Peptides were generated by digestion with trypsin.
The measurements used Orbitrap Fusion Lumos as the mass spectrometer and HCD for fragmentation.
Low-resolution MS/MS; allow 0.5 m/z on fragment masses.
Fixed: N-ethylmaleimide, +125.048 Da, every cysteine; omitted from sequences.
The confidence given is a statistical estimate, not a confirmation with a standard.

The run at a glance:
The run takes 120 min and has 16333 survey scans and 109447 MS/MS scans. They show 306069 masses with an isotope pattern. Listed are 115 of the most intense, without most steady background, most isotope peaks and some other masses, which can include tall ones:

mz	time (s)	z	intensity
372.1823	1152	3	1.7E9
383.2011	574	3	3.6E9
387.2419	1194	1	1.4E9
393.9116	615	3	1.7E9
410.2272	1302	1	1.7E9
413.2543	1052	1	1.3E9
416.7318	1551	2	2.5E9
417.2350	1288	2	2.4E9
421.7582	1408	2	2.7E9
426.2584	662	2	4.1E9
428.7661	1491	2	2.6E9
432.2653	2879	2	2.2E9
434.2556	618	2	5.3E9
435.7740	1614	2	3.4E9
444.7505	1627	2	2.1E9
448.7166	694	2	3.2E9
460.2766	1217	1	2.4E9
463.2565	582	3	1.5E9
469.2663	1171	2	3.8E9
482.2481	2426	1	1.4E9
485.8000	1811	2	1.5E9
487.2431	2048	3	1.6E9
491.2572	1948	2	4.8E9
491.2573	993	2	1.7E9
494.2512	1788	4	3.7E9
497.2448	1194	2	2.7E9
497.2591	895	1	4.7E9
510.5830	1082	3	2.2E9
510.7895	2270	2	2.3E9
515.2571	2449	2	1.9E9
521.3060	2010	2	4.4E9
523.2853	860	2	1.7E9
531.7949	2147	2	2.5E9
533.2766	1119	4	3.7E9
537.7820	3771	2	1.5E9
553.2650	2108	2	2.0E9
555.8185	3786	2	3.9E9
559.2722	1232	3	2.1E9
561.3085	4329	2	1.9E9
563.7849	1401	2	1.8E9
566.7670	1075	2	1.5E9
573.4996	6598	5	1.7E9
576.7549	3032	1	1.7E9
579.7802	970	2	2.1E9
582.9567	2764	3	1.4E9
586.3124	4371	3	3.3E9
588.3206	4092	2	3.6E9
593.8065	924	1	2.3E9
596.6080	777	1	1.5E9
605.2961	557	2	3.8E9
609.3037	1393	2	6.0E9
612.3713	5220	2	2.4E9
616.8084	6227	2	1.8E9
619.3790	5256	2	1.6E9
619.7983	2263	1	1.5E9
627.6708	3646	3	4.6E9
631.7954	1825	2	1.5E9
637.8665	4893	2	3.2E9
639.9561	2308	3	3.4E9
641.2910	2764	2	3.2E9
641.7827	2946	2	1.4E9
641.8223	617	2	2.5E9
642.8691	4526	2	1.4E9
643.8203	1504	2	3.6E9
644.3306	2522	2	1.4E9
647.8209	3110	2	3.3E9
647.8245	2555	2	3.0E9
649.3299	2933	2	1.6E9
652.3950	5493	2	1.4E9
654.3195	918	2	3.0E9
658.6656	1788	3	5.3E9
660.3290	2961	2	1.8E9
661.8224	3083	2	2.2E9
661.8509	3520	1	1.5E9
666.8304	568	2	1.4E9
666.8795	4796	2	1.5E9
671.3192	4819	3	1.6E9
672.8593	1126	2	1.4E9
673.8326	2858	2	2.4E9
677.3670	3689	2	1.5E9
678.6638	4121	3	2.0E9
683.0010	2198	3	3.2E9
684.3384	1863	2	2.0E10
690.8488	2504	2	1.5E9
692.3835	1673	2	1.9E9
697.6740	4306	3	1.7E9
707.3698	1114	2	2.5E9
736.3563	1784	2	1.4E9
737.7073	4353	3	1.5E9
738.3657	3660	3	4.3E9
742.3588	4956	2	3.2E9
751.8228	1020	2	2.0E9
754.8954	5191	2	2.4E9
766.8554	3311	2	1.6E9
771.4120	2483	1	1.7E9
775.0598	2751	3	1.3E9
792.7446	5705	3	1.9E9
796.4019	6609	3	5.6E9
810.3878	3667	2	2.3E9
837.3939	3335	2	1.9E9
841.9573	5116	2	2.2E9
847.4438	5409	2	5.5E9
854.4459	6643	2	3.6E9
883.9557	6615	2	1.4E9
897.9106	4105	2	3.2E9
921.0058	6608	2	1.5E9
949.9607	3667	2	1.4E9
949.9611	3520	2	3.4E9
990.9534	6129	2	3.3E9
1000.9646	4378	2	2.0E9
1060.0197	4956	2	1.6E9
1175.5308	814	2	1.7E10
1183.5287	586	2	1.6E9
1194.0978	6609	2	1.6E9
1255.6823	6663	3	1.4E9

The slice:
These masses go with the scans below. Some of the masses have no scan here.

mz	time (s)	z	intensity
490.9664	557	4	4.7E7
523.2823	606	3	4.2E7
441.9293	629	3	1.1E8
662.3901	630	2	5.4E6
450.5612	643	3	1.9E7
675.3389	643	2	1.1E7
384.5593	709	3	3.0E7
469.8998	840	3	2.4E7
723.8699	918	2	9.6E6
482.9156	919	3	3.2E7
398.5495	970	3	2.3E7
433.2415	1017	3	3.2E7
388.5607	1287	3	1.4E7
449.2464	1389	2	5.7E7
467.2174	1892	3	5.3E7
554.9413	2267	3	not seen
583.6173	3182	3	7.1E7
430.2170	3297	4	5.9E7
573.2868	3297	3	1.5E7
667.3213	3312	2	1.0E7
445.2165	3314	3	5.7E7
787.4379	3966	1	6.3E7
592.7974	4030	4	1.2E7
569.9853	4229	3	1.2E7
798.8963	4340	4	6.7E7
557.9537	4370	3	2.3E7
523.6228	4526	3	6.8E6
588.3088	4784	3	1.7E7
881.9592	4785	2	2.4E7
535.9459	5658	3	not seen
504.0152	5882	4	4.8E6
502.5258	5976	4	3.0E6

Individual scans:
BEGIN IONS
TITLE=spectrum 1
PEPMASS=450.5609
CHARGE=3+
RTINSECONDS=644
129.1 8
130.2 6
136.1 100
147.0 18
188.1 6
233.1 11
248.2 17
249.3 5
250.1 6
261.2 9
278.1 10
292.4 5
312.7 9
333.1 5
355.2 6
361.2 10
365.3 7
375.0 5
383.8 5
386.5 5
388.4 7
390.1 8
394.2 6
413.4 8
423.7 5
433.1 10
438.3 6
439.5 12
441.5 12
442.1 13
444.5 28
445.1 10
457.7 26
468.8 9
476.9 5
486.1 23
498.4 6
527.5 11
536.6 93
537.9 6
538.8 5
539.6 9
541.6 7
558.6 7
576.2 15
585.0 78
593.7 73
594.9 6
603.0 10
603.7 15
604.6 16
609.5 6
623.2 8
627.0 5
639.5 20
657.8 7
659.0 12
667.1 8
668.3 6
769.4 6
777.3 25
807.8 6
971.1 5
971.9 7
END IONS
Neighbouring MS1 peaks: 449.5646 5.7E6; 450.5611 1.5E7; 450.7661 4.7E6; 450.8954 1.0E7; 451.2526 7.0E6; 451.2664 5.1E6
Proposed peptide: YNTGHSESILTK (very strong, 98%)
Matched peaks:
immonium Y 136.1
y1 147.0
y2 248.2
a2 250.1
b2 278.1
y3 361.2
parent-H2O 3+ 444.5
y8 2+ 457.7
y9 2+ or b9-H2O 2+ 486.1
y10 2+ 536.6
y11-H2O 2+ 585.0
y11 2+ 593.7
y7 777.3

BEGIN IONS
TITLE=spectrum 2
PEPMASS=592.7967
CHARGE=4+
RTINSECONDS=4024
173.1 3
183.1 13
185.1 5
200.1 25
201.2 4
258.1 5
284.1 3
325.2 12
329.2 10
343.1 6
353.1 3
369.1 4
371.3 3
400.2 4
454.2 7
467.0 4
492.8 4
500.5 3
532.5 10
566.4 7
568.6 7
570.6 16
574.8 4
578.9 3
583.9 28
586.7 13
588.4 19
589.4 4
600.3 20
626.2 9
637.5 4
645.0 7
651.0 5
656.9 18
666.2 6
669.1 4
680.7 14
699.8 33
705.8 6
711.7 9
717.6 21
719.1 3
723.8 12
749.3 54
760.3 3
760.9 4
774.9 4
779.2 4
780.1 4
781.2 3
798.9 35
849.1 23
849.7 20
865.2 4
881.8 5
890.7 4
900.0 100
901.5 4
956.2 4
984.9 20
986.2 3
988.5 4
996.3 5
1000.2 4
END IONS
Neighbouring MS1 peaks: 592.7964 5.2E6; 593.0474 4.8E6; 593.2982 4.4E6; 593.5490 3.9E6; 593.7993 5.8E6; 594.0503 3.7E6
Proposed peptide: AQEAGITTVVFDRN[Deamidated]GYLYHGR (strong, 95%)
Matched peaks:
b2-NH3 183.1
b2 200.1
b3 329.2
y4 532.5
b6 570.6
y10 2+ 626.2
y11 2+ 699.8
y12 2+ 749.3
y13 2+ 798.9
y14 2+ 849.7
y15 2+ 900.0
y17 2+ 984.9

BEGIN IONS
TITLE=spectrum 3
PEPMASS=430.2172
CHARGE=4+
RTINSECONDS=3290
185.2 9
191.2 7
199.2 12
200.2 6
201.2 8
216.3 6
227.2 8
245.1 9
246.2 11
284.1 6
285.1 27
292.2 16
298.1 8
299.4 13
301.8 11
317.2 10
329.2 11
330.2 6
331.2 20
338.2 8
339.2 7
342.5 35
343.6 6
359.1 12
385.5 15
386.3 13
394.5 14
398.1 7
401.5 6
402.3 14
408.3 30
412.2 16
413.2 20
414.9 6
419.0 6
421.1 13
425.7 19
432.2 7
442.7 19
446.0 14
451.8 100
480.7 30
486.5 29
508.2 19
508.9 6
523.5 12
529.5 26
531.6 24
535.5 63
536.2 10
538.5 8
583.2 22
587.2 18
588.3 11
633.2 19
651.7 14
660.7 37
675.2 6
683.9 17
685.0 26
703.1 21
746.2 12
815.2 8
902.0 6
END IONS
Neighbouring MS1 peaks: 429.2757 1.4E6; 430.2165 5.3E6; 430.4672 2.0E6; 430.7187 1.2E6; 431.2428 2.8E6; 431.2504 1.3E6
Proposed peptide: LFHFGTLSMTHDGVR (very strong, 99%)
Matched peaks:
y5 2+ 292.2
b5 2+ or y8 3+ 301.8
y3 331.2
y6 2+ 342.5
b3 398.1
y7 2+ 408.3
parent-H2O 4+ 425.7
y4 446.0
y8 2+ 451.8
y9 2+ 508.2
y14 3+ 535.5
y5 583.2
y11 2+ 587.2
y12 2+ 660.7
a6 675.2
b6 703.1
y7 815.2

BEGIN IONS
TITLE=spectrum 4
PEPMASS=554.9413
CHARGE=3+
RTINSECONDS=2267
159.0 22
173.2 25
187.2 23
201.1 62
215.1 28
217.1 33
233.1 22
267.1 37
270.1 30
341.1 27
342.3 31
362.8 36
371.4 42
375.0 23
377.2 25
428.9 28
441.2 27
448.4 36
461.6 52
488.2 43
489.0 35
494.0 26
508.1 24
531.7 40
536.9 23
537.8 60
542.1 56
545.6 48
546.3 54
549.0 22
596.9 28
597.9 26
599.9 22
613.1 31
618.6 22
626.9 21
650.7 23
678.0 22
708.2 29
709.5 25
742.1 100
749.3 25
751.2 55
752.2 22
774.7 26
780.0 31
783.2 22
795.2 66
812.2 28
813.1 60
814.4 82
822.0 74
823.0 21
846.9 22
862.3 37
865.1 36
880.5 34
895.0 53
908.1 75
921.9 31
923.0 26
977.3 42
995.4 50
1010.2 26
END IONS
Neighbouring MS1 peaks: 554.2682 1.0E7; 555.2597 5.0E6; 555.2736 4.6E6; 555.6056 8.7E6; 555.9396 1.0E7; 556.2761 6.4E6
Proposed peptide: RVDGNAEVAFDNIDK (strong, 95%)
Matched peaks:
b7 2+ 371.4
y3 375.0
y8 2+ 461.6
b5 542.1
parent-H2O 3+ 549.0
b6 613.1
y11 2+ 618.6
b7 742.1
y6 751.2
y6 M+1 752.2

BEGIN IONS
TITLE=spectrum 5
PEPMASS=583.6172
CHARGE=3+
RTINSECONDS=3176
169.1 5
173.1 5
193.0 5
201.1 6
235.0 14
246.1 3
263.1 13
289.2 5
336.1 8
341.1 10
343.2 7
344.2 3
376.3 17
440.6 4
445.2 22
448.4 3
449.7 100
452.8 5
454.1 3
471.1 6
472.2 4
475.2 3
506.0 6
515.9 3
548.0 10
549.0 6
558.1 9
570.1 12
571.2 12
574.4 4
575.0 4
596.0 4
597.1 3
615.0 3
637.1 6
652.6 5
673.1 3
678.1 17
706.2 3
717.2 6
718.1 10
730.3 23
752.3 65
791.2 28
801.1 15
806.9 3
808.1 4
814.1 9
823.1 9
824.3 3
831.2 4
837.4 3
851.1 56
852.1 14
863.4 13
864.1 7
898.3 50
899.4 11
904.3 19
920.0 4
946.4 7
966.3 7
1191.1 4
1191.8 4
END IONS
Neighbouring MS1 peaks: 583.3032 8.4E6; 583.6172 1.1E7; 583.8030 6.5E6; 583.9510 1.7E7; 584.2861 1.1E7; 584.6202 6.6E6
Proposed peptide: HVGPDMDVPAGDIGVGGR (very strong, 99%)
Matched peaks:
y3 289.2
y5 445.2
y10 2+ 449.7
b5 506.0
y12-H2O 2+ or y12-NH3 2+ 548.0
y6 558.1
b6 637.1
b13 2+ 652.6
y7 673.1
y8 730.3
b7 752.3
y9 801.1
b8 851.1
b8 M+1 852.1
y10 898.3
y10 M+1 899.4

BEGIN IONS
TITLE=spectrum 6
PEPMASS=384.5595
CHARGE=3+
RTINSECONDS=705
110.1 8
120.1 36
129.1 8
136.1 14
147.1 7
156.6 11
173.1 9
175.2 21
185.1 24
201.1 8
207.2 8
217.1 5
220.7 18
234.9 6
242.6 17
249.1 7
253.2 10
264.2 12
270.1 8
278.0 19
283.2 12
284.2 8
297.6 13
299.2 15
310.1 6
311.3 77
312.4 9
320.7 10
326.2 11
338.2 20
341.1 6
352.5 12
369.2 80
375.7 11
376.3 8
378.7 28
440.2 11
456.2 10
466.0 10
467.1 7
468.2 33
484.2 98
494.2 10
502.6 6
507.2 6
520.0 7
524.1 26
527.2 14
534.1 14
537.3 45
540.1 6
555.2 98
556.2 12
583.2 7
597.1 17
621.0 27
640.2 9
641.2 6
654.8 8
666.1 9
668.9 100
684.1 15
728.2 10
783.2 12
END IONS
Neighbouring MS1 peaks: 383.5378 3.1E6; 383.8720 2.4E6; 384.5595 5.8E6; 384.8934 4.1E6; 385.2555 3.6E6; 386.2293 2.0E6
Proposed peptide: LRVVSLDGHR (very strong, 99%)
Matched peaks:
immonium H 110.1
y2 2+ 156.6
y1 175.2
b3 2+ or y3 2+ 185.1
y4 2+ 242.6
b2 270.1
b5 2+ 278.0
y5 2+ 299.2
a3 341.1
y3 or b3 369.2
parent-H2O 3+ 378.7
b4 468.2
y4 484.2
y9 2+ 520.0
b5-H2O 537.3
b5 555.2
b5 M+1 556.2
y5 597.1
y6 684.1
y7 or b7 783.2

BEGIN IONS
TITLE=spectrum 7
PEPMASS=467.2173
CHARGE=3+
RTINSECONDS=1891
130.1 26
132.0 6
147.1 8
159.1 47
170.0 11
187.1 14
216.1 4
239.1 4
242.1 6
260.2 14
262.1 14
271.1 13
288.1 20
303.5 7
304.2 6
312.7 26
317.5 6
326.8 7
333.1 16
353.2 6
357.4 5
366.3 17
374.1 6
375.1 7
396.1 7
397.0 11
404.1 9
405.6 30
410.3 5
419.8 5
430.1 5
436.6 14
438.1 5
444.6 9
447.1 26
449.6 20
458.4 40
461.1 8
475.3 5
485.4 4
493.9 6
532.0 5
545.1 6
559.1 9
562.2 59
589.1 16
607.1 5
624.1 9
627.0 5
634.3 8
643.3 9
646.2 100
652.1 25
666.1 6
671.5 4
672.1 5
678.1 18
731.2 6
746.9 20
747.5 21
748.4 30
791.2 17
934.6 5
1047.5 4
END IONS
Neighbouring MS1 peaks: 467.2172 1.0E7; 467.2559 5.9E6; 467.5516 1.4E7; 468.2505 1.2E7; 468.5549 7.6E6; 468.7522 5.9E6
Proposed peptide: GGTHLWWDNADK (very strong, 99%)
Matched peaks:
y1-NH3 130.1
y1 147.1
immonium W 159.1
b3 216.1
y2 262.1
b6 2+ 326.8
y3 333.1
b4 353.2
b7 2+ 419.8
y4 447.1
y5 562.2
b6-H2O or y10-H2O 2+ 634.3
y10 2+ 643.3
y6 748.4
y8 1047.5

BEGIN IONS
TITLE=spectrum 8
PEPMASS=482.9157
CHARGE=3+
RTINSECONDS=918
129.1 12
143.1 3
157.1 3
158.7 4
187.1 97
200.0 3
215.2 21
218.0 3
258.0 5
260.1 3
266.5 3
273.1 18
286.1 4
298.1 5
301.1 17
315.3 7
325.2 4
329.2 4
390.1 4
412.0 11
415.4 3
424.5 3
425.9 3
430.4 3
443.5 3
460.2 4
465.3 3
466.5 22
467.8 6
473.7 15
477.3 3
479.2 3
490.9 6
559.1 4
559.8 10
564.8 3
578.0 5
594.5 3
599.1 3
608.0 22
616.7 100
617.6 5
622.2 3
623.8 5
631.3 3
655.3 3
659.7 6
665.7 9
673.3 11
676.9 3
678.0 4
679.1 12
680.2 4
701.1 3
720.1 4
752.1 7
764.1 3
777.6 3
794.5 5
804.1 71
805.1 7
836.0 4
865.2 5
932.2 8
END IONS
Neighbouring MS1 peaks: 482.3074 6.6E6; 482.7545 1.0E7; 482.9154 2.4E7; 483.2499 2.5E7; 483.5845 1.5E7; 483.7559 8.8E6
Proposed peptide: TINWKPESTGTGR (very strong, 99%)
Matched peaks:
immonium W 158.7
a2 187.1
a3 301.1
y4 390.1
y9 2+ 466.5
y10 2+ 559.8
y6 578.0
y11 2+ 616.7
y12 2+ 673.3
y8 804.1
y8 M+1 805.1
y9 932.2

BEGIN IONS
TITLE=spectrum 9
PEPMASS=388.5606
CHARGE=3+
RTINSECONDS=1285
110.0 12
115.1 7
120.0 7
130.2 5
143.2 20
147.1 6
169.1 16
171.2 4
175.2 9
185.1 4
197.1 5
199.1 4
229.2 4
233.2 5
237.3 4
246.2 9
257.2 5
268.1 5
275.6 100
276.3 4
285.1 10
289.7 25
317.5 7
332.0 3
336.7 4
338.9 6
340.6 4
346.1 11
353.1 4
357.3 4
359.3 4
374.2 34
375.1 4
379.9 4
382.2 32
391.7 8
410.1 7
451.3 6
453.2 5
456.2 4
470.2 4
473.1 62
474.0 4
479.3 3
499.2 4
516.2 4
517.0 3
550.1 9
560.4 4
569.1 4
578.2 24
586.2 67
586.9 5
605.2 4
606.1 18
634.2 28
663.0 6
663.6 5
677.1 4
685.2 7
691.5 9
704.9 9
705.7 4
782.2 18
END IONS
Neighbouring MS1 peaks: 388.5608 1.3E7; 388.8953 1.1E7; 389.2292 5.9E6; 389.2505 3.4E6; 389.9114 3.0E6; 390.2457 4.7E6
Proposed peptide: PFHPVIVQAR (very strong, 99%)
Matched peaks:
immonium H 110.0
immonium F 120.0
y1 175.2
y2 246.2
b5 2+ 289.7
b6 2+ 346.1
y3 374.2
y3 M+1 375.1
b3 382.2
y7 2+ 391.7
y4 473.1
y4 M+1 474.0
b4 479.3
b5 578.2
y5 586.2
b6 691.5
y7 782.2

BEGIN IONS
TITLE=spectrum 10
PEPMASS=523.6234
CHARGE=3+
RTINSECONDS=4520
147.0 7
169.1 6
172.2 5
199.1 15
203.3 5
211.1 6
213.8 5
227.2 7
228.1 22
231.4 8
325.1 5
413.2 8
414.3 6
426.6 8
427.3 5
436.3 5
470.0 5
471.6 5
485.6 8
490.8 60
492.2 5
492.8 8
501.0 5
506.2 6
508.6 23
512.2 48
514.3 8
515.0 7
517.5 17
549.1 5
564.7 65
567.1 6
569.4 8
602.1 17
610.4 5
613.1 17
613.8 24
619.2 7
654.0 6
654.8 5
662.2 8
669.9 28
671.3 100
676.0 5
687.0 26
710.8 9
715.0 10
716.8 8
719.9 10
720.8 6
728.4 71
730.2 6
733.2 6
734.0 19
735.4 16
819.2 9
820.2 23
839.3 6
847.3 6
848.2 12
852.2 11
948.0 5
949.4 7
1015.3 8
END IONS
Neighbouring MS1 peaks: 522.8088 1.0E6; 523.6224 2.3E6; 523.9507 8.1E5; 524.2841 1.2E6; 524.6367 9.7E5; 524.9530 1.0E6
Proposed peptide: LNNVLYHLAENLR (strong, 85%); else something else (very weak, 15%)
Matched peaks:
b2 228.1
y7 2+ 426.6
y8 2+ 508.6
parent-H2O 3+ 517.5
y9 2+ 564.7
y5 602.1
y11-H2O 2+ 662.2
y11 2+ 671.3
y6 715.0
y12 2+ 728.4
y7 852.2
y8 1015.3

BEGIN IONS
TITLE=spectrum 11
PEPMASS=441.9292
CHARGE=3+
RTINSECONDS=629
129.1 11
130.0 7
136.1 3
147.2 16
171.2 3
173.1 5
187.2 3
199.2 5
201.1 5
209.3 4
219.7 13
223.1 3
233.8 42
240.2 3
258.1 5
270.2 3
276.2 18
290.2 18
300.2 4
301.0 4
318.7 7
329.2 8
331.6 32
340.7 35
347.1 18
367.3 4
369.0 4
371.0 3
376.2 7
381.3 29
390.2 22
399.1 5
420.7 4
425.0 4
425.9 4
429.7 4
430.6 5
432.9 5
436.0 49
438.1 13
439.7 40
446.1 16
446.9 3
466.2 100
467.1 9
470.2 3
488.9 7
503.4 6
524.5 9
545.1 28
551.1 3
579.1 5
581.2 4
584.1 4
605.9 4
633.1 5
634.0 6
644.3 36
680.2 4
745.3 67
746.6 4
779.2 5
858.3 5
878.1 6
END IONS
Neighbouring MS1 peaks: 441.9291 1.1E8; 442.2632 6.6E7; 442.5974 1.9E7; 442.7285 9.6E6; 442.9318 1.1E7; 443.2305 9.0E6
Proposed peptide: RTAHITVVVAEK (very strong, 99%)
Matched peaks:
a1 or y1-H2O 129.1
y1 147.2
b4 2+ 233.8
y2 276.2
b5 2+ 290.2
b6-H2O 2+ 331.6
b6 2+ 340.7
y3 347.1
b7-H2O 2+ 381.3
b7 2+ or y11 3+ 390.2
y8 2+ 429.7
parent-H2O 3+ 436.0
a4 438.1
b8 2+ 439.7
y4 446.1
y4 M+1 446.9
b4 466.2
b4 M+1 467.1
b10 2+ or y10-H2O 2+ 524.5
y5 545.1
y6 644.3
y7 745.3
y8 858.3

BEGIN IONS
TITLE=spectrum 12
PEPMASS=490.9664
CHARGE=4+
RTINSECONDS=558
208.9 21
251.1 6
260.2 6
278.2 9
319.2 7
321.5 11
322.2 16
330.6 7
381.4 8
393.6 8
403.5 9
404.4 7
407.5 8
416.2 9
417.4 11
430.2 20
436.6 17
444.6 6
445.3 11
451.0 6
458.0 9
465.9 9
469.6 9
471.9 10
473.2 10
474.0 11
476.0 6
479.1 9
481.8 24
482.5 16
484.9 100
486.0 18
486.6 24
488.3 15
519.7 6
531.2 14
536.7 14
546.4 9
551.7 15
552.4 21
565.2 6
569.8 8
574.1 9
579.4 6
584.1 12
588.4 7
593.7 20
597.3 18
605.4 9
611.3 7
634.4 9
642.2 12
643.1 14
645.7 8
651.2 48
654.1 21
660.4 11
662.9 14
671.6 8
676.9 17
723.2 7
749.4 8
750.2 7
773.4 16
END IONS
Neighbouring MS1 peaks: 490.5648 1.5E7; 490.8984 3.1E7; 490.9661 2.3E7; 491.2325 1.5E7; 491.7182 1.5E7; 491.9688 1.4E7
Proposed peptide: REYCHEENDEDLRK (very strong, 99%)
Matched peaks:
y3 2+ 208.9
y3 416.2
y7 2+ 445.3
parent-H2O 4+ 486.6
y4 531.2
b7 2+ 536.7
b8 2+ 593.7
b9 2+ 651.2
y5 660.4
b11 2+ 773.4

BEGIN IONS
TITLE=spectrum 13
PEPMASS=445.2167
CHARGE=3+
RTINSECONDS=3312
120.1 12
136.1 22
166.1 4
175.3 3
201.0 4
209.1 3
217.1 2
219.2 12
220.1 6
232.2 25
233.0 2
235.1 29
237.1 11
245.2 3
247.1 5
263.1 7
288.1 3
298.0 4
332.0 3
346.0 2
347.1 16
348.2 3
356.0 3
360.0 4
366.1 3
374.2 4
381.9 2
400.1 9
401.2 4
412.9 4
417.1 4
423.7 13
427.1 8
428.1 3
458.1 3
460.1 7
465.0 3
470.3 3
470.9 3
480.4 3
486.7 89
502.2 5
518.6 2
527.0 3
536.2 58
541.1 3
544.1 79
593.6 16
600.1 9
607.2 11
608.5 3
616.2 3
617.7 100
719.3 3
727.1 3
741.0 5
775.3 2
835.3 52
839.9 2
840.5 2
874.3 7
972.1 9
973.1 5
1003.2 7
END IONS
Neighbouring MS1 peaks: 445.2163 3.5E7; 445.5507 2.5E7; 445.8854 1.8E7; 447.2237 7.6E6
Proposed peptide: VYVHCFLDGR (very strong, 99%)
Matched peaks:
immonium F 120.1
immonium Y 136.1
y2 232.2
a2 235.1
b2 263.1
y3 347.1
y4 460.1
y7 2+ 486.7
y8 2+ 536.2
y5 607.2
y9 2+ 617.7
b5 727.1
y6 835.3
b6 874.3

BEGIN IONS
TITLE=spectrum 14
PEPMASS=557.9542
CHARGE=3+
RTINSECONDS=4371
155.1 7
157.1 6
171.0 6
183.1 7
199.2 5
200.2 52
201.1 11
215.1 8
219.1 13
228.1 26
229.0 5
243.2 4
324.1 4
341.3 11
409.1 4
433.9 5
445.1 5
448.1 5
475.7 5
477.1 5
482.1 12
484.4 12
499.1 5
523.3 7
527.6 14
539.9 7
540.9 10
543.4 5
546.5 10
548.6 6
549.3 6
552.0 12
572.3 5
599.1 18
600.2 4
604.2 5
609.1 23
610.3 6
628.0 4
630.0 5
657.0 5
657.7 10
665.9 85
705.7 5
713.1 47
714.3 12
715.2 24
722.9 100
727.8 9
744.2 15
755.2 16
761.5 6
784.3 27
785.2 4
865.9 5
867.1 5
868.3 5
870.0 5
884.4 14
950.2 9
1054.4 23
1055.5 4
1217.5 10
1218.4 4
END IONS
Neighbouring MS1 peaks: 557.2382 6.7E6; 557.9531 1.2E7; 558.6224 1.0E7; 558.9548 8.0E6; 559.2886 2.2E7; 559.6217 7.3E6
Proposed peptide: NLLNYGIEGVHWEK (very strong, 99%)
Matched peaks:
a2 200.2
b2 228.1
b3-NH3 324.1
b3 341.3
y9 2+ 527.6
parent-H2O 3+ 552.0
y4 599.1
y10 2+ 609.1
y11-NH3 2+ or y11-H2O 2+ 657.7
y11 2+ 665.9
y12 2+ 722.9
y6 755.2
y7 884.4
y9 1054.4
y10 1217.5
y10 M+1 1218.4

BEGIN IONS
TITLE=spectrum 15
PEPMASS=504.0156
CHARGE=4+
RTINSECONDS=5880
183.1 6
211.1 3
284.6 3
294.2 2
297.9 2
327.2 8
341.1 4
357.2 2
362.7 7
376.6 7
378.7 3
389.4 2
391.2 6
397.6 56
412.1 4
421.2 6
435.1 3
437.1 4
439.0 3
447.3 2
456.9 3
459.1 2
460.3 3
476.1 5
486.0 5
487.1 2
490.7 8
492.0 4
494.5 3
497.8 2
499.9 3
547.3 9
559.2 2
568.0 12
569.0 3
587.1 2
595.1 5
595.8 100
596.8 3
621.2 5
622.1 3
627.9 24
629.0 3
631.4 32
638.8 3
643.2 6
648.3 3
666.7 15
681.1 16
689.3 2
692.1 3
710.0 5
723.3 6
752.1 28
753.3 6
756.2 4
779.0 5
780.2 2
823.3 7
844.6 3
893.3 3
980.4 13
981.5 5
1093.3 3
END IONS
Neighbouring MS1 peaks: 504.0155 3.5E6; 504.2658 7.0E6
Proposed peptide: MGHIELAAPISHIWYFK (very strong, 99%)
Matched peaks:
y2 294.2
a3 297.9
y9 3+ 397.6
b8 2+ 412.1
y8 2+ 547.3
b5 568.0
b5 M+1 569.0
y9 2+ 595.8
y16 3+ 627.9
y10 2+ 631.4
y4 643.2
y11 2+ 666.7
b6 681.1
y12 2+ 723.3
b7 752.1
b7 M+1 753.3
y5 756.2
b8 823.3
y14 2+ 844.6
y6 893.3
y7 980.4
y7 M+1 981.5
y8 1093.3

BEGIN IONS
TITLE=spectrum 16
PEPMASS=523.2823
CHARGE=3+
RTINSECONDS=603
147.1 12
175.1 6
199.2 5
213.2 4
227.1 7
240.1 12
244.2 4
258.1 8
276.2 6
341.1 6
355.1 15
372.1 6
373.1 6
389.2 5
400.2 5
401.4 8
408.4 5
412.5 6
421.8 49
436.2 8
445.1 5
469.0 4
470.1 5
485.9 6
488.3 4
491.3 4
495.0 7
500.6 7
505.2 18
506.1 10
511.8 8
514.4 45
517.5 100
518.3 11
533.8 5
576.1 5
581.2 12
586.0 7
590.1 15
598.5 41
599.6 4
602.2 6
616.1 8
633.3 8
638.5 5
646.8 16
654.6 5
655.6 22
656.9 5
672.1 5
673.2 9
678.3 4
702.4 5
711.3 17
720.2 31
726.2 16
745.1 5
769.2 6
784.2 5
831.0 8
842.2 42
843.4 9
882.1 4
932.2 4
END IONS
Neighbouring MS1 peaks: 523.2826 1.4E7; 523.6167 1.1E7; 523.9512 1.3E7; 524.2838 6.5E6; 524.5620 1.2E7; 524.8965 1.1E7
Proposed peptide: KENPEKPENIIEK (very strong, 99%)
Matched peaks:
y1 147.1
b2-H2O 240.1
b2 258.1
y2 276.2
y3 389.2
y7 2+ 421.8
y8 2+ 485.9
parent-H2O 3+ 517.5
b9 2+ 533.8
b5-NH3 or b10-H2O 2+ 581.2
b10 2+ or y10-H2O 2+ 590.1
b5 or y10 2+ 598.5
b11 2+ or y11-H2O 2+ 646.8
y11 2+ 655.6
b12 2+ or y12-H2O 2+ 711.3
y12 2+ 720.2
b6 726.2
y7 842.2
y7 M+1 843.4

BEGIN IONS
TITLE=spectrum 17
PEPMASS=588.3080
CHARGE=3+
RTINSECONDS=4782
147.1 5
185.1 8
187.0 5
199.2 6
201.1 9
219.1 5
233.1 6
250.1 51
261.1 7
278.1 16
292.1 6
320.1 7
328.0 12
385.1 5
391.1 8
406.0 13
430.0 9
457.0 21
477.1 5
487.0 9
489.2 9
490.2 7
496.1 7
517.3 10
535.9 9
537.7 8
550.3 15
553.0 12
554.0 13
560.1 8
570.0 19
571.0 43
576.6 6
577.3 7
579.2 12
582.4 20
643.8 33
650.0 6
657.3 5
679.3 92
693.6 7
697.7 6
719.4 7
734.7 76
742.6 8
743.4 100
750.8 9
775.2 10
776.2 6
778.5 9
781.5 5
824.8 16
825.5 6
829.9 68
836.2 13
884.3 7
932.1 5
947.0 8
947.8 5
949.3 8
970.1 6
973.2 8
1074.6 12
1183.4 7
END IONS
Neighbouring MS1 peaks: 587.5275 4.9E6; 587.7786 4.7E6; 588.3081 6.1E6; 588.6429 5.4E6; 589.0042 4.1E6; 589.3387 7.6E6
Proposed peptide: NYQAIVTHFGDLGSLK (very strong, 99%)
Matched peaks:
y1 147.1
a2 250.1
b2-NH3 261.1
b2 278.1
b3 406.0
y12 3+ 430.0
b4 477.1
y9 2+ 487.0
y5 517.3
y10 2+ or b9 2+ 537.7
y15 3+ 550.3
parent-H2O 3+ 582.4
y12 2+ 643.8
y13 2+ 679.3
y14 2+ 743.4
y15 2+ 824.8
y8 836.2
y10 or b9 1074.6

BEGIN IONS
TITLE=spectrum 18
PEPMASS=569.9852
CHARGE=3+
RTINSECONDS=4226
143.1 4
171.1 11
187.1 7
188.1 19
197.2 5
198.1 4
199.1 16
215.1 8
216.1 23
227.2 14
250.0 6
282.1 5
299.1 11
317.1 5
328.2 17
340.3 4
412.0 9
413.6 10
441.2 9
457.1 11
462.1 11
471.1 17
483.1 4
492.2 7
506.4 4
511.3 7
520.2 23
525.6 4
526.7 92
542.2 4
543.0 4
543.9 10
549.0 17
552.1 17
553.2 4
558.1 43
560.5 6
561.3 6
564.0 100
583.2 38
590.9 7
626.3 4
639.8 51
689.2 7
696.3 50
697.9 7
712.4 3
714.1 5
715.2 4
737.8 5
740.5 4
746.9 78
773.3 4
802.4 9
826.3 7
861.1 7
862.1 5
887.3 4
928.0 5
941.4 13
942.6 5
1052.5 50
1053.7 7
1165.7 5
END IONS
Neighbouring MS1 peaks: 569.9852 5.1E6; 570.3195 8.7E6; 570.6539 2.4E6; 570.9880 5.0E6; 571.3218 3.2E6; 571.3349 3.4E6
Proposed peptide: NTTIIIPEHNIPAFK (very strong, 99%)
Matched peaks:
a2 188.1
b2-NH3 199.1
b2 216.1
b3-H2O 299.1
b3 317.1
y7 2+ 413.6
y4 462.1
y9 2+ 526.7
parent-H2O 3+ 564.0
y10 2+ 583.2
y11 2+ 639.8
y6 689.2
y12 2+ 696.3
y13 2+ 746.9
y7 826.3
y9 1052.5
y10 1165.7

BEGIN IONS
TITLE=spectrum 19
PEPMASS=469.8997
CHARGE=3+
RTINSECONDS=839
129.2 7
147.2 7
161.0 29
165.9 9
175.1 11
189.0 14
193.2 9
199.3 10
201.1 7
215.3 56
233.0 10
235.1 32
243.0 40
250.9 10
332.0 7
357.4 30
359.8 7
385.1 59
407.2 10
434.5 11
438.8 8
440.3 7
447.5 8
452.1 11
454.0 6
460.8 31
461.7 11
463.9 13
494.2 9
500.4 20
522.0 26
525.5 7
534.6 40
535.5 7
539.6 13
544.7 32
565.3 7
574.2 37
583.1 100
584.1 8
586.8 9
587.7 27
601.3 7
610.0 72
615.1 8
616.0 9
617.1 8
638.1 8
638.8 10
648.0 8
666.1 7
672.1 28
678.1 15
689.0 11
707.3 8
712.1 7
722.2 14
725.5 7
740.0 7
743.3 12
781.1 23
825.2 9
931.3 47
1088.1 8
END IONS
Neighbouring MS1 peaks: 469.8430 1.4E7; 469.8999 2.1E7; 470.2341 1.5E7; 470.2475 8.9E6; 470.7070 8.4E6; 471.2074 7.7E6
Proposed peptide: LEPHSTAGDDPLR (very strong, 99%)
Matched peaks:
y1 175.1
y3 2+ 193.2
b2 243.0
b7-H2O 2+ 359.8
y3 385.1
parent-H2O 3+ 463.9
y10 2+ 534.6
y11-H2O 2+ 574.2
y11 2+ 583.1
y12-H2O 2+ 638.8
y12 2+ 648.0
y6 672.1
y7 743.3
y9 931.3

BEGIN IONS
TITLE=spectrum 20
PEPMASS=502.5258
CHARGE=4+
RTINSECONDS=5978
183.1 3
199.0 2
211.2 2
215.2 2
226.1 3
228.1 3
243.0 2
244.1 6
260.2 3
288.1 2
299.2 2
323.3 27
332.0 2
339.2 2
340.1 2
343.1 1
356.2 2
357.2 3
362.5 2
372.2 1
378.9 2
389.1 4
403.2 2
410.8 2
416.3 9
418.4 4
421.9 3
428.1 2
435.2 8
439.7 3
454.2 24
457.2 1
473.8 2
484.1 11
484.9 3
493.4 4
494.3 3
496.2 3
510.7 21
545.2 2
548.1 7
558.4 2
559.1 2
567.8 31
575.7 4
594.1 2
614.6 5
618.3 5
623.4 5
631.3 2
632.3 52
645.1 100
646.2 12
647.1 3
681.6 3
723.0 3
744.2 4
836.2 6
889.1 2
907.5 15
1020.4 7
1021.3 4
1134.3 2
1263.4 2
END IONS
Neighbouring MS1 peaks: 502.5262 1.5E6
Proposed peptide: GHHYVEIALNEVPLFIR (very strong, 99%)
Matched peaks:
y2 288.1
y5 2+ 323.3
b11-NH3 3+ or b11-H2O 3+ 416.3
b7 2+ 418.4
y3 435.2
b8 2+ 454.2
b9 2+ 510.7
y4 548.1
b10 2+ 567.8
b5 594.1
b11 2+ 632.3
y5 645.1
y5 M+1 646.2
b12 2+ 681.6
b6 723.0
y6 744.2
b7 836.2
y15 2+ or b8 907.5
b9 1020.4
b9 M+1 1021.3
b10 1134.3
b11 1263.4

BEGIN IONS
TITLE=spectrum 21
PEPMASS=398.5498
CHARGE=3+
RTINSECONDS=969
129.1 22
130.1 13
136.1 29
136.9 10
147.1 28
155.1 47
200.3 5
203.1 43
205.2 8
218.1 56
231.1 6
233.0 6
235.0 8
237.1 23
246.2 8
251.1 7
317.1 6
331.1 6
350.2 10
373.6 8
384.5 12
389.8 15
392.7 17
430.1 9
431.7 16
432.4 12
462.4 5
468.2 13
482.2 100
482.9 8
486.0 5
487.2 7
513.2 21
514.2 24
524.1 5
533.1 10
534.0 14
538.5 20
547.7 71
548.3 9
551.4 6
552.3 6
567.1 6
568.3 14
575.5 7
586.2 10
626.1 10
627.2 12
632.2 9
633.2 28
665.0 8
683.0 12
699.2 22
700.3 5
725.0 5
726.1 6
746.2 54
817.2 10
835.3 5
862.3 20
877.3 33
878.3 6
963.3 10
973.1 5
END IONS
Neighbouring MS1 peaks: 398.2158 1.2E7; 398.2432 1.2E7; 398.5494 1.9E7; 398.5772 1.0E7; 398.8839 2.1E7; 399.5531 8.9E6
Proposed peptide: VMTYLRPDAK (very strong, 99%)
Matched peaks:
y1-H2O 129.1
immonium Y 136.1
y1 147.1
a2 203.1
y2 218.1
b2 231.1
y6 2+ 350.2
parent-H2O 3+ 392.7
y4 430.1
y7 2+ or b7 2+ 431.7
y8 2+ 482.2
b9 2+ 524.1
y9 2+ 547.7
y5 586.2
y6 699.2
y6 M+1 700.3
y7 862.3
y8 963.3

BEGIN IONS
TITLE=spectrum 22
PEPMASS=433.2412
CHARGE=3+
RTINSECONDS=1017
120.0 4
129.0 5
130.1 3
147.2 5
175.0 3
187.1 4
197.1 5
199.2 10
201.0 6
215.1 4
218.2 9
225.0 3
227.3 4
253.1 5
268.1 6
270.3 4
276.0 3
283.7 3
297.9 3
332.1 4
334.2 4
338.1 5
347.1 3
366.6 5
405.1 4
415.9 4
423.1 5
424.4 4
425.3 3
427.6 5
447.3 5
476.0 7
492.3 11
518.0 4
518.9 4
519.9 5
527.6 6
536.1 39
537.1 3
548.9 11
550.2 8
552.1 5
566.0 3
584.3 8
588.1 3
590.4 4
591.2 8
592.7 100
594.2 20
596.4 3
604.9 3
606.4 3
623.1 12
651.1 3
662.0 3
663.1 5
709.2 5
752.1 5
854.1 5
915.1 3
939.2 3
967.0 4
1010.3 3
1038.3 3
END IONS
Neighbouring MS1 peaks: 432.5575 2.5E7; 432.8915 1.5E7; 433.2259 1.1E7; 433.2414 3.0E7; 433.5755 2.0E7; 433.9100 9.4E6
Proposed peptide: IIRPNIDEEAK (very strong, 99%)
Matched peaks:
y1-H2O 129.0
a2 199.2
y2 218.2
y3 347.1
y9 2+ 536.1
y10-NH3 2+ or y10-H2O 2+ 584.3
y5 591.2
y10 2+ 592.7
b5 594.2

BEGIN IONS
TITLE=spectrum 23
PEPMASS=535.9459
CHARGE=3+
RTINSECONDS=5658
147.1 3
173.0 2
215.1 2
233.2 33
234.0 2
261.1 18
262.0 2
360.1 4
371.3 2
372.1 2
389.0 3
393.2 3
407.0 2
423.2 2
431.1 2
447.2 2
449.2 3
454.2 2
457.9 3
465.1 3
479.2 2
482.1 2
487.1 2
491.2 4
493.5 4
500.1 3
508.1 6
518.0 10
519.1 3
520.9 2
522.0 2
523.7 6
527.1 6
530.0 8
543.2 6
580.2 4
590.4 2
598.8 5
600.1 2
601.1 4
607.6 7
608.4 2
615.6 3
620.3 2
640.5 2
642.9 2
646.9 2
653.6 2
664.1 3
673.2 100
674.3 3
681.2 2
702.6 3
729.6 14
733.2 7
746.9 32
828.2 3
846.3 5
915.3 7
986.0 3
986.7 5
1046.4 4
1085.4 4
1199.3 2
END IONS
Proposed peptide: FIMEVAWQAHFVK (very strong, 99%)
Matched peaks:
y1 147.1
a2 233.2
b2 261.1
y3 393.2
y9 2+ 543.2
y5 601.1
b5 620.3
y11 2+ 673.2
y12 2+ 729.6
y7 915.3
y9 1085.4

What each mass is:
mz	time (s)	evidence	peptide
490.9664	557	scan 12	REYCHEENDEDLRK
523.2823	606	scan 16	KENPEKPENIIEK
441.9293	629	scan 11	RTAHITVVVAEK
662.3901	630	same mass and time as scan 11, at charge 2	RTAHITVVVAEK
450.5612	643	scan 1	YNTGHSESILTK
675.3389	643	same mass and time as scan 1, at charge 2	YNTGHSESILTK
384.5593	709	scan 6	LRVVSLDGHR
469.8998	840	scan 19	LEPHSTAGDDPLR
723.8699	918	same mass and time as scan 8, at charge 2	TINWKPESTGTGR
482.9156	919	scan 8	TINWKPESTGTGR
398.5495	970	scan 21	VMTYLRPDAK
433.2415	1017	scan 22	IIRPNIDEEAK
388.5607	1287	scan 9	PFHPVIVQAR
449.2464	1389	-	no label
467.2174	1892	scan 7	GGTHLWWDNADK
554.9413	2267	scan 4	RVDGNAEVAFDNIDK
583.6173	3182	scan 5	HVGPDMDVPAGDIGVGGR
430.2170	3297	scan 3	LFHFGTLSMTHDGVR
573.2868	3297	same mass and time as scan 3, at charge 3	LFHFGTLSMTHDGVR
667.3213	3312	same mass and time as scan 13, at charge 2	VYVHCFLDGR
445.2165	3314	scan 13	VYVHCFLDGR
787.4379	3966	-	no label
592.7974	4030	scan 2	AQEAGITTVVFDRN[Deamidated]GYLYHGR
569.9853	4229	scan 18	NTTIIIPEHNIPAFK
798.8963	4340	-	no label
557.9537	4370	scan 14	NLLNYGIEGVHWEK
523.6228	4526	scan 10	LNNVLYHLAENLR
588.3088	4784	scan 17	NYQAIVTHFGDLGSLK
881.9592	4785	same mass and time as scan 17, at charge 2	NYQAIVTHFGDLGSLK
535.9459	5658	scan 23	FIMEVAWQAHFVK
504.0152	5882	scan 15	MGHIELAAPISHIWYFK
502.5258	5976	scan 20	GHHYVEIALNEVPLFIR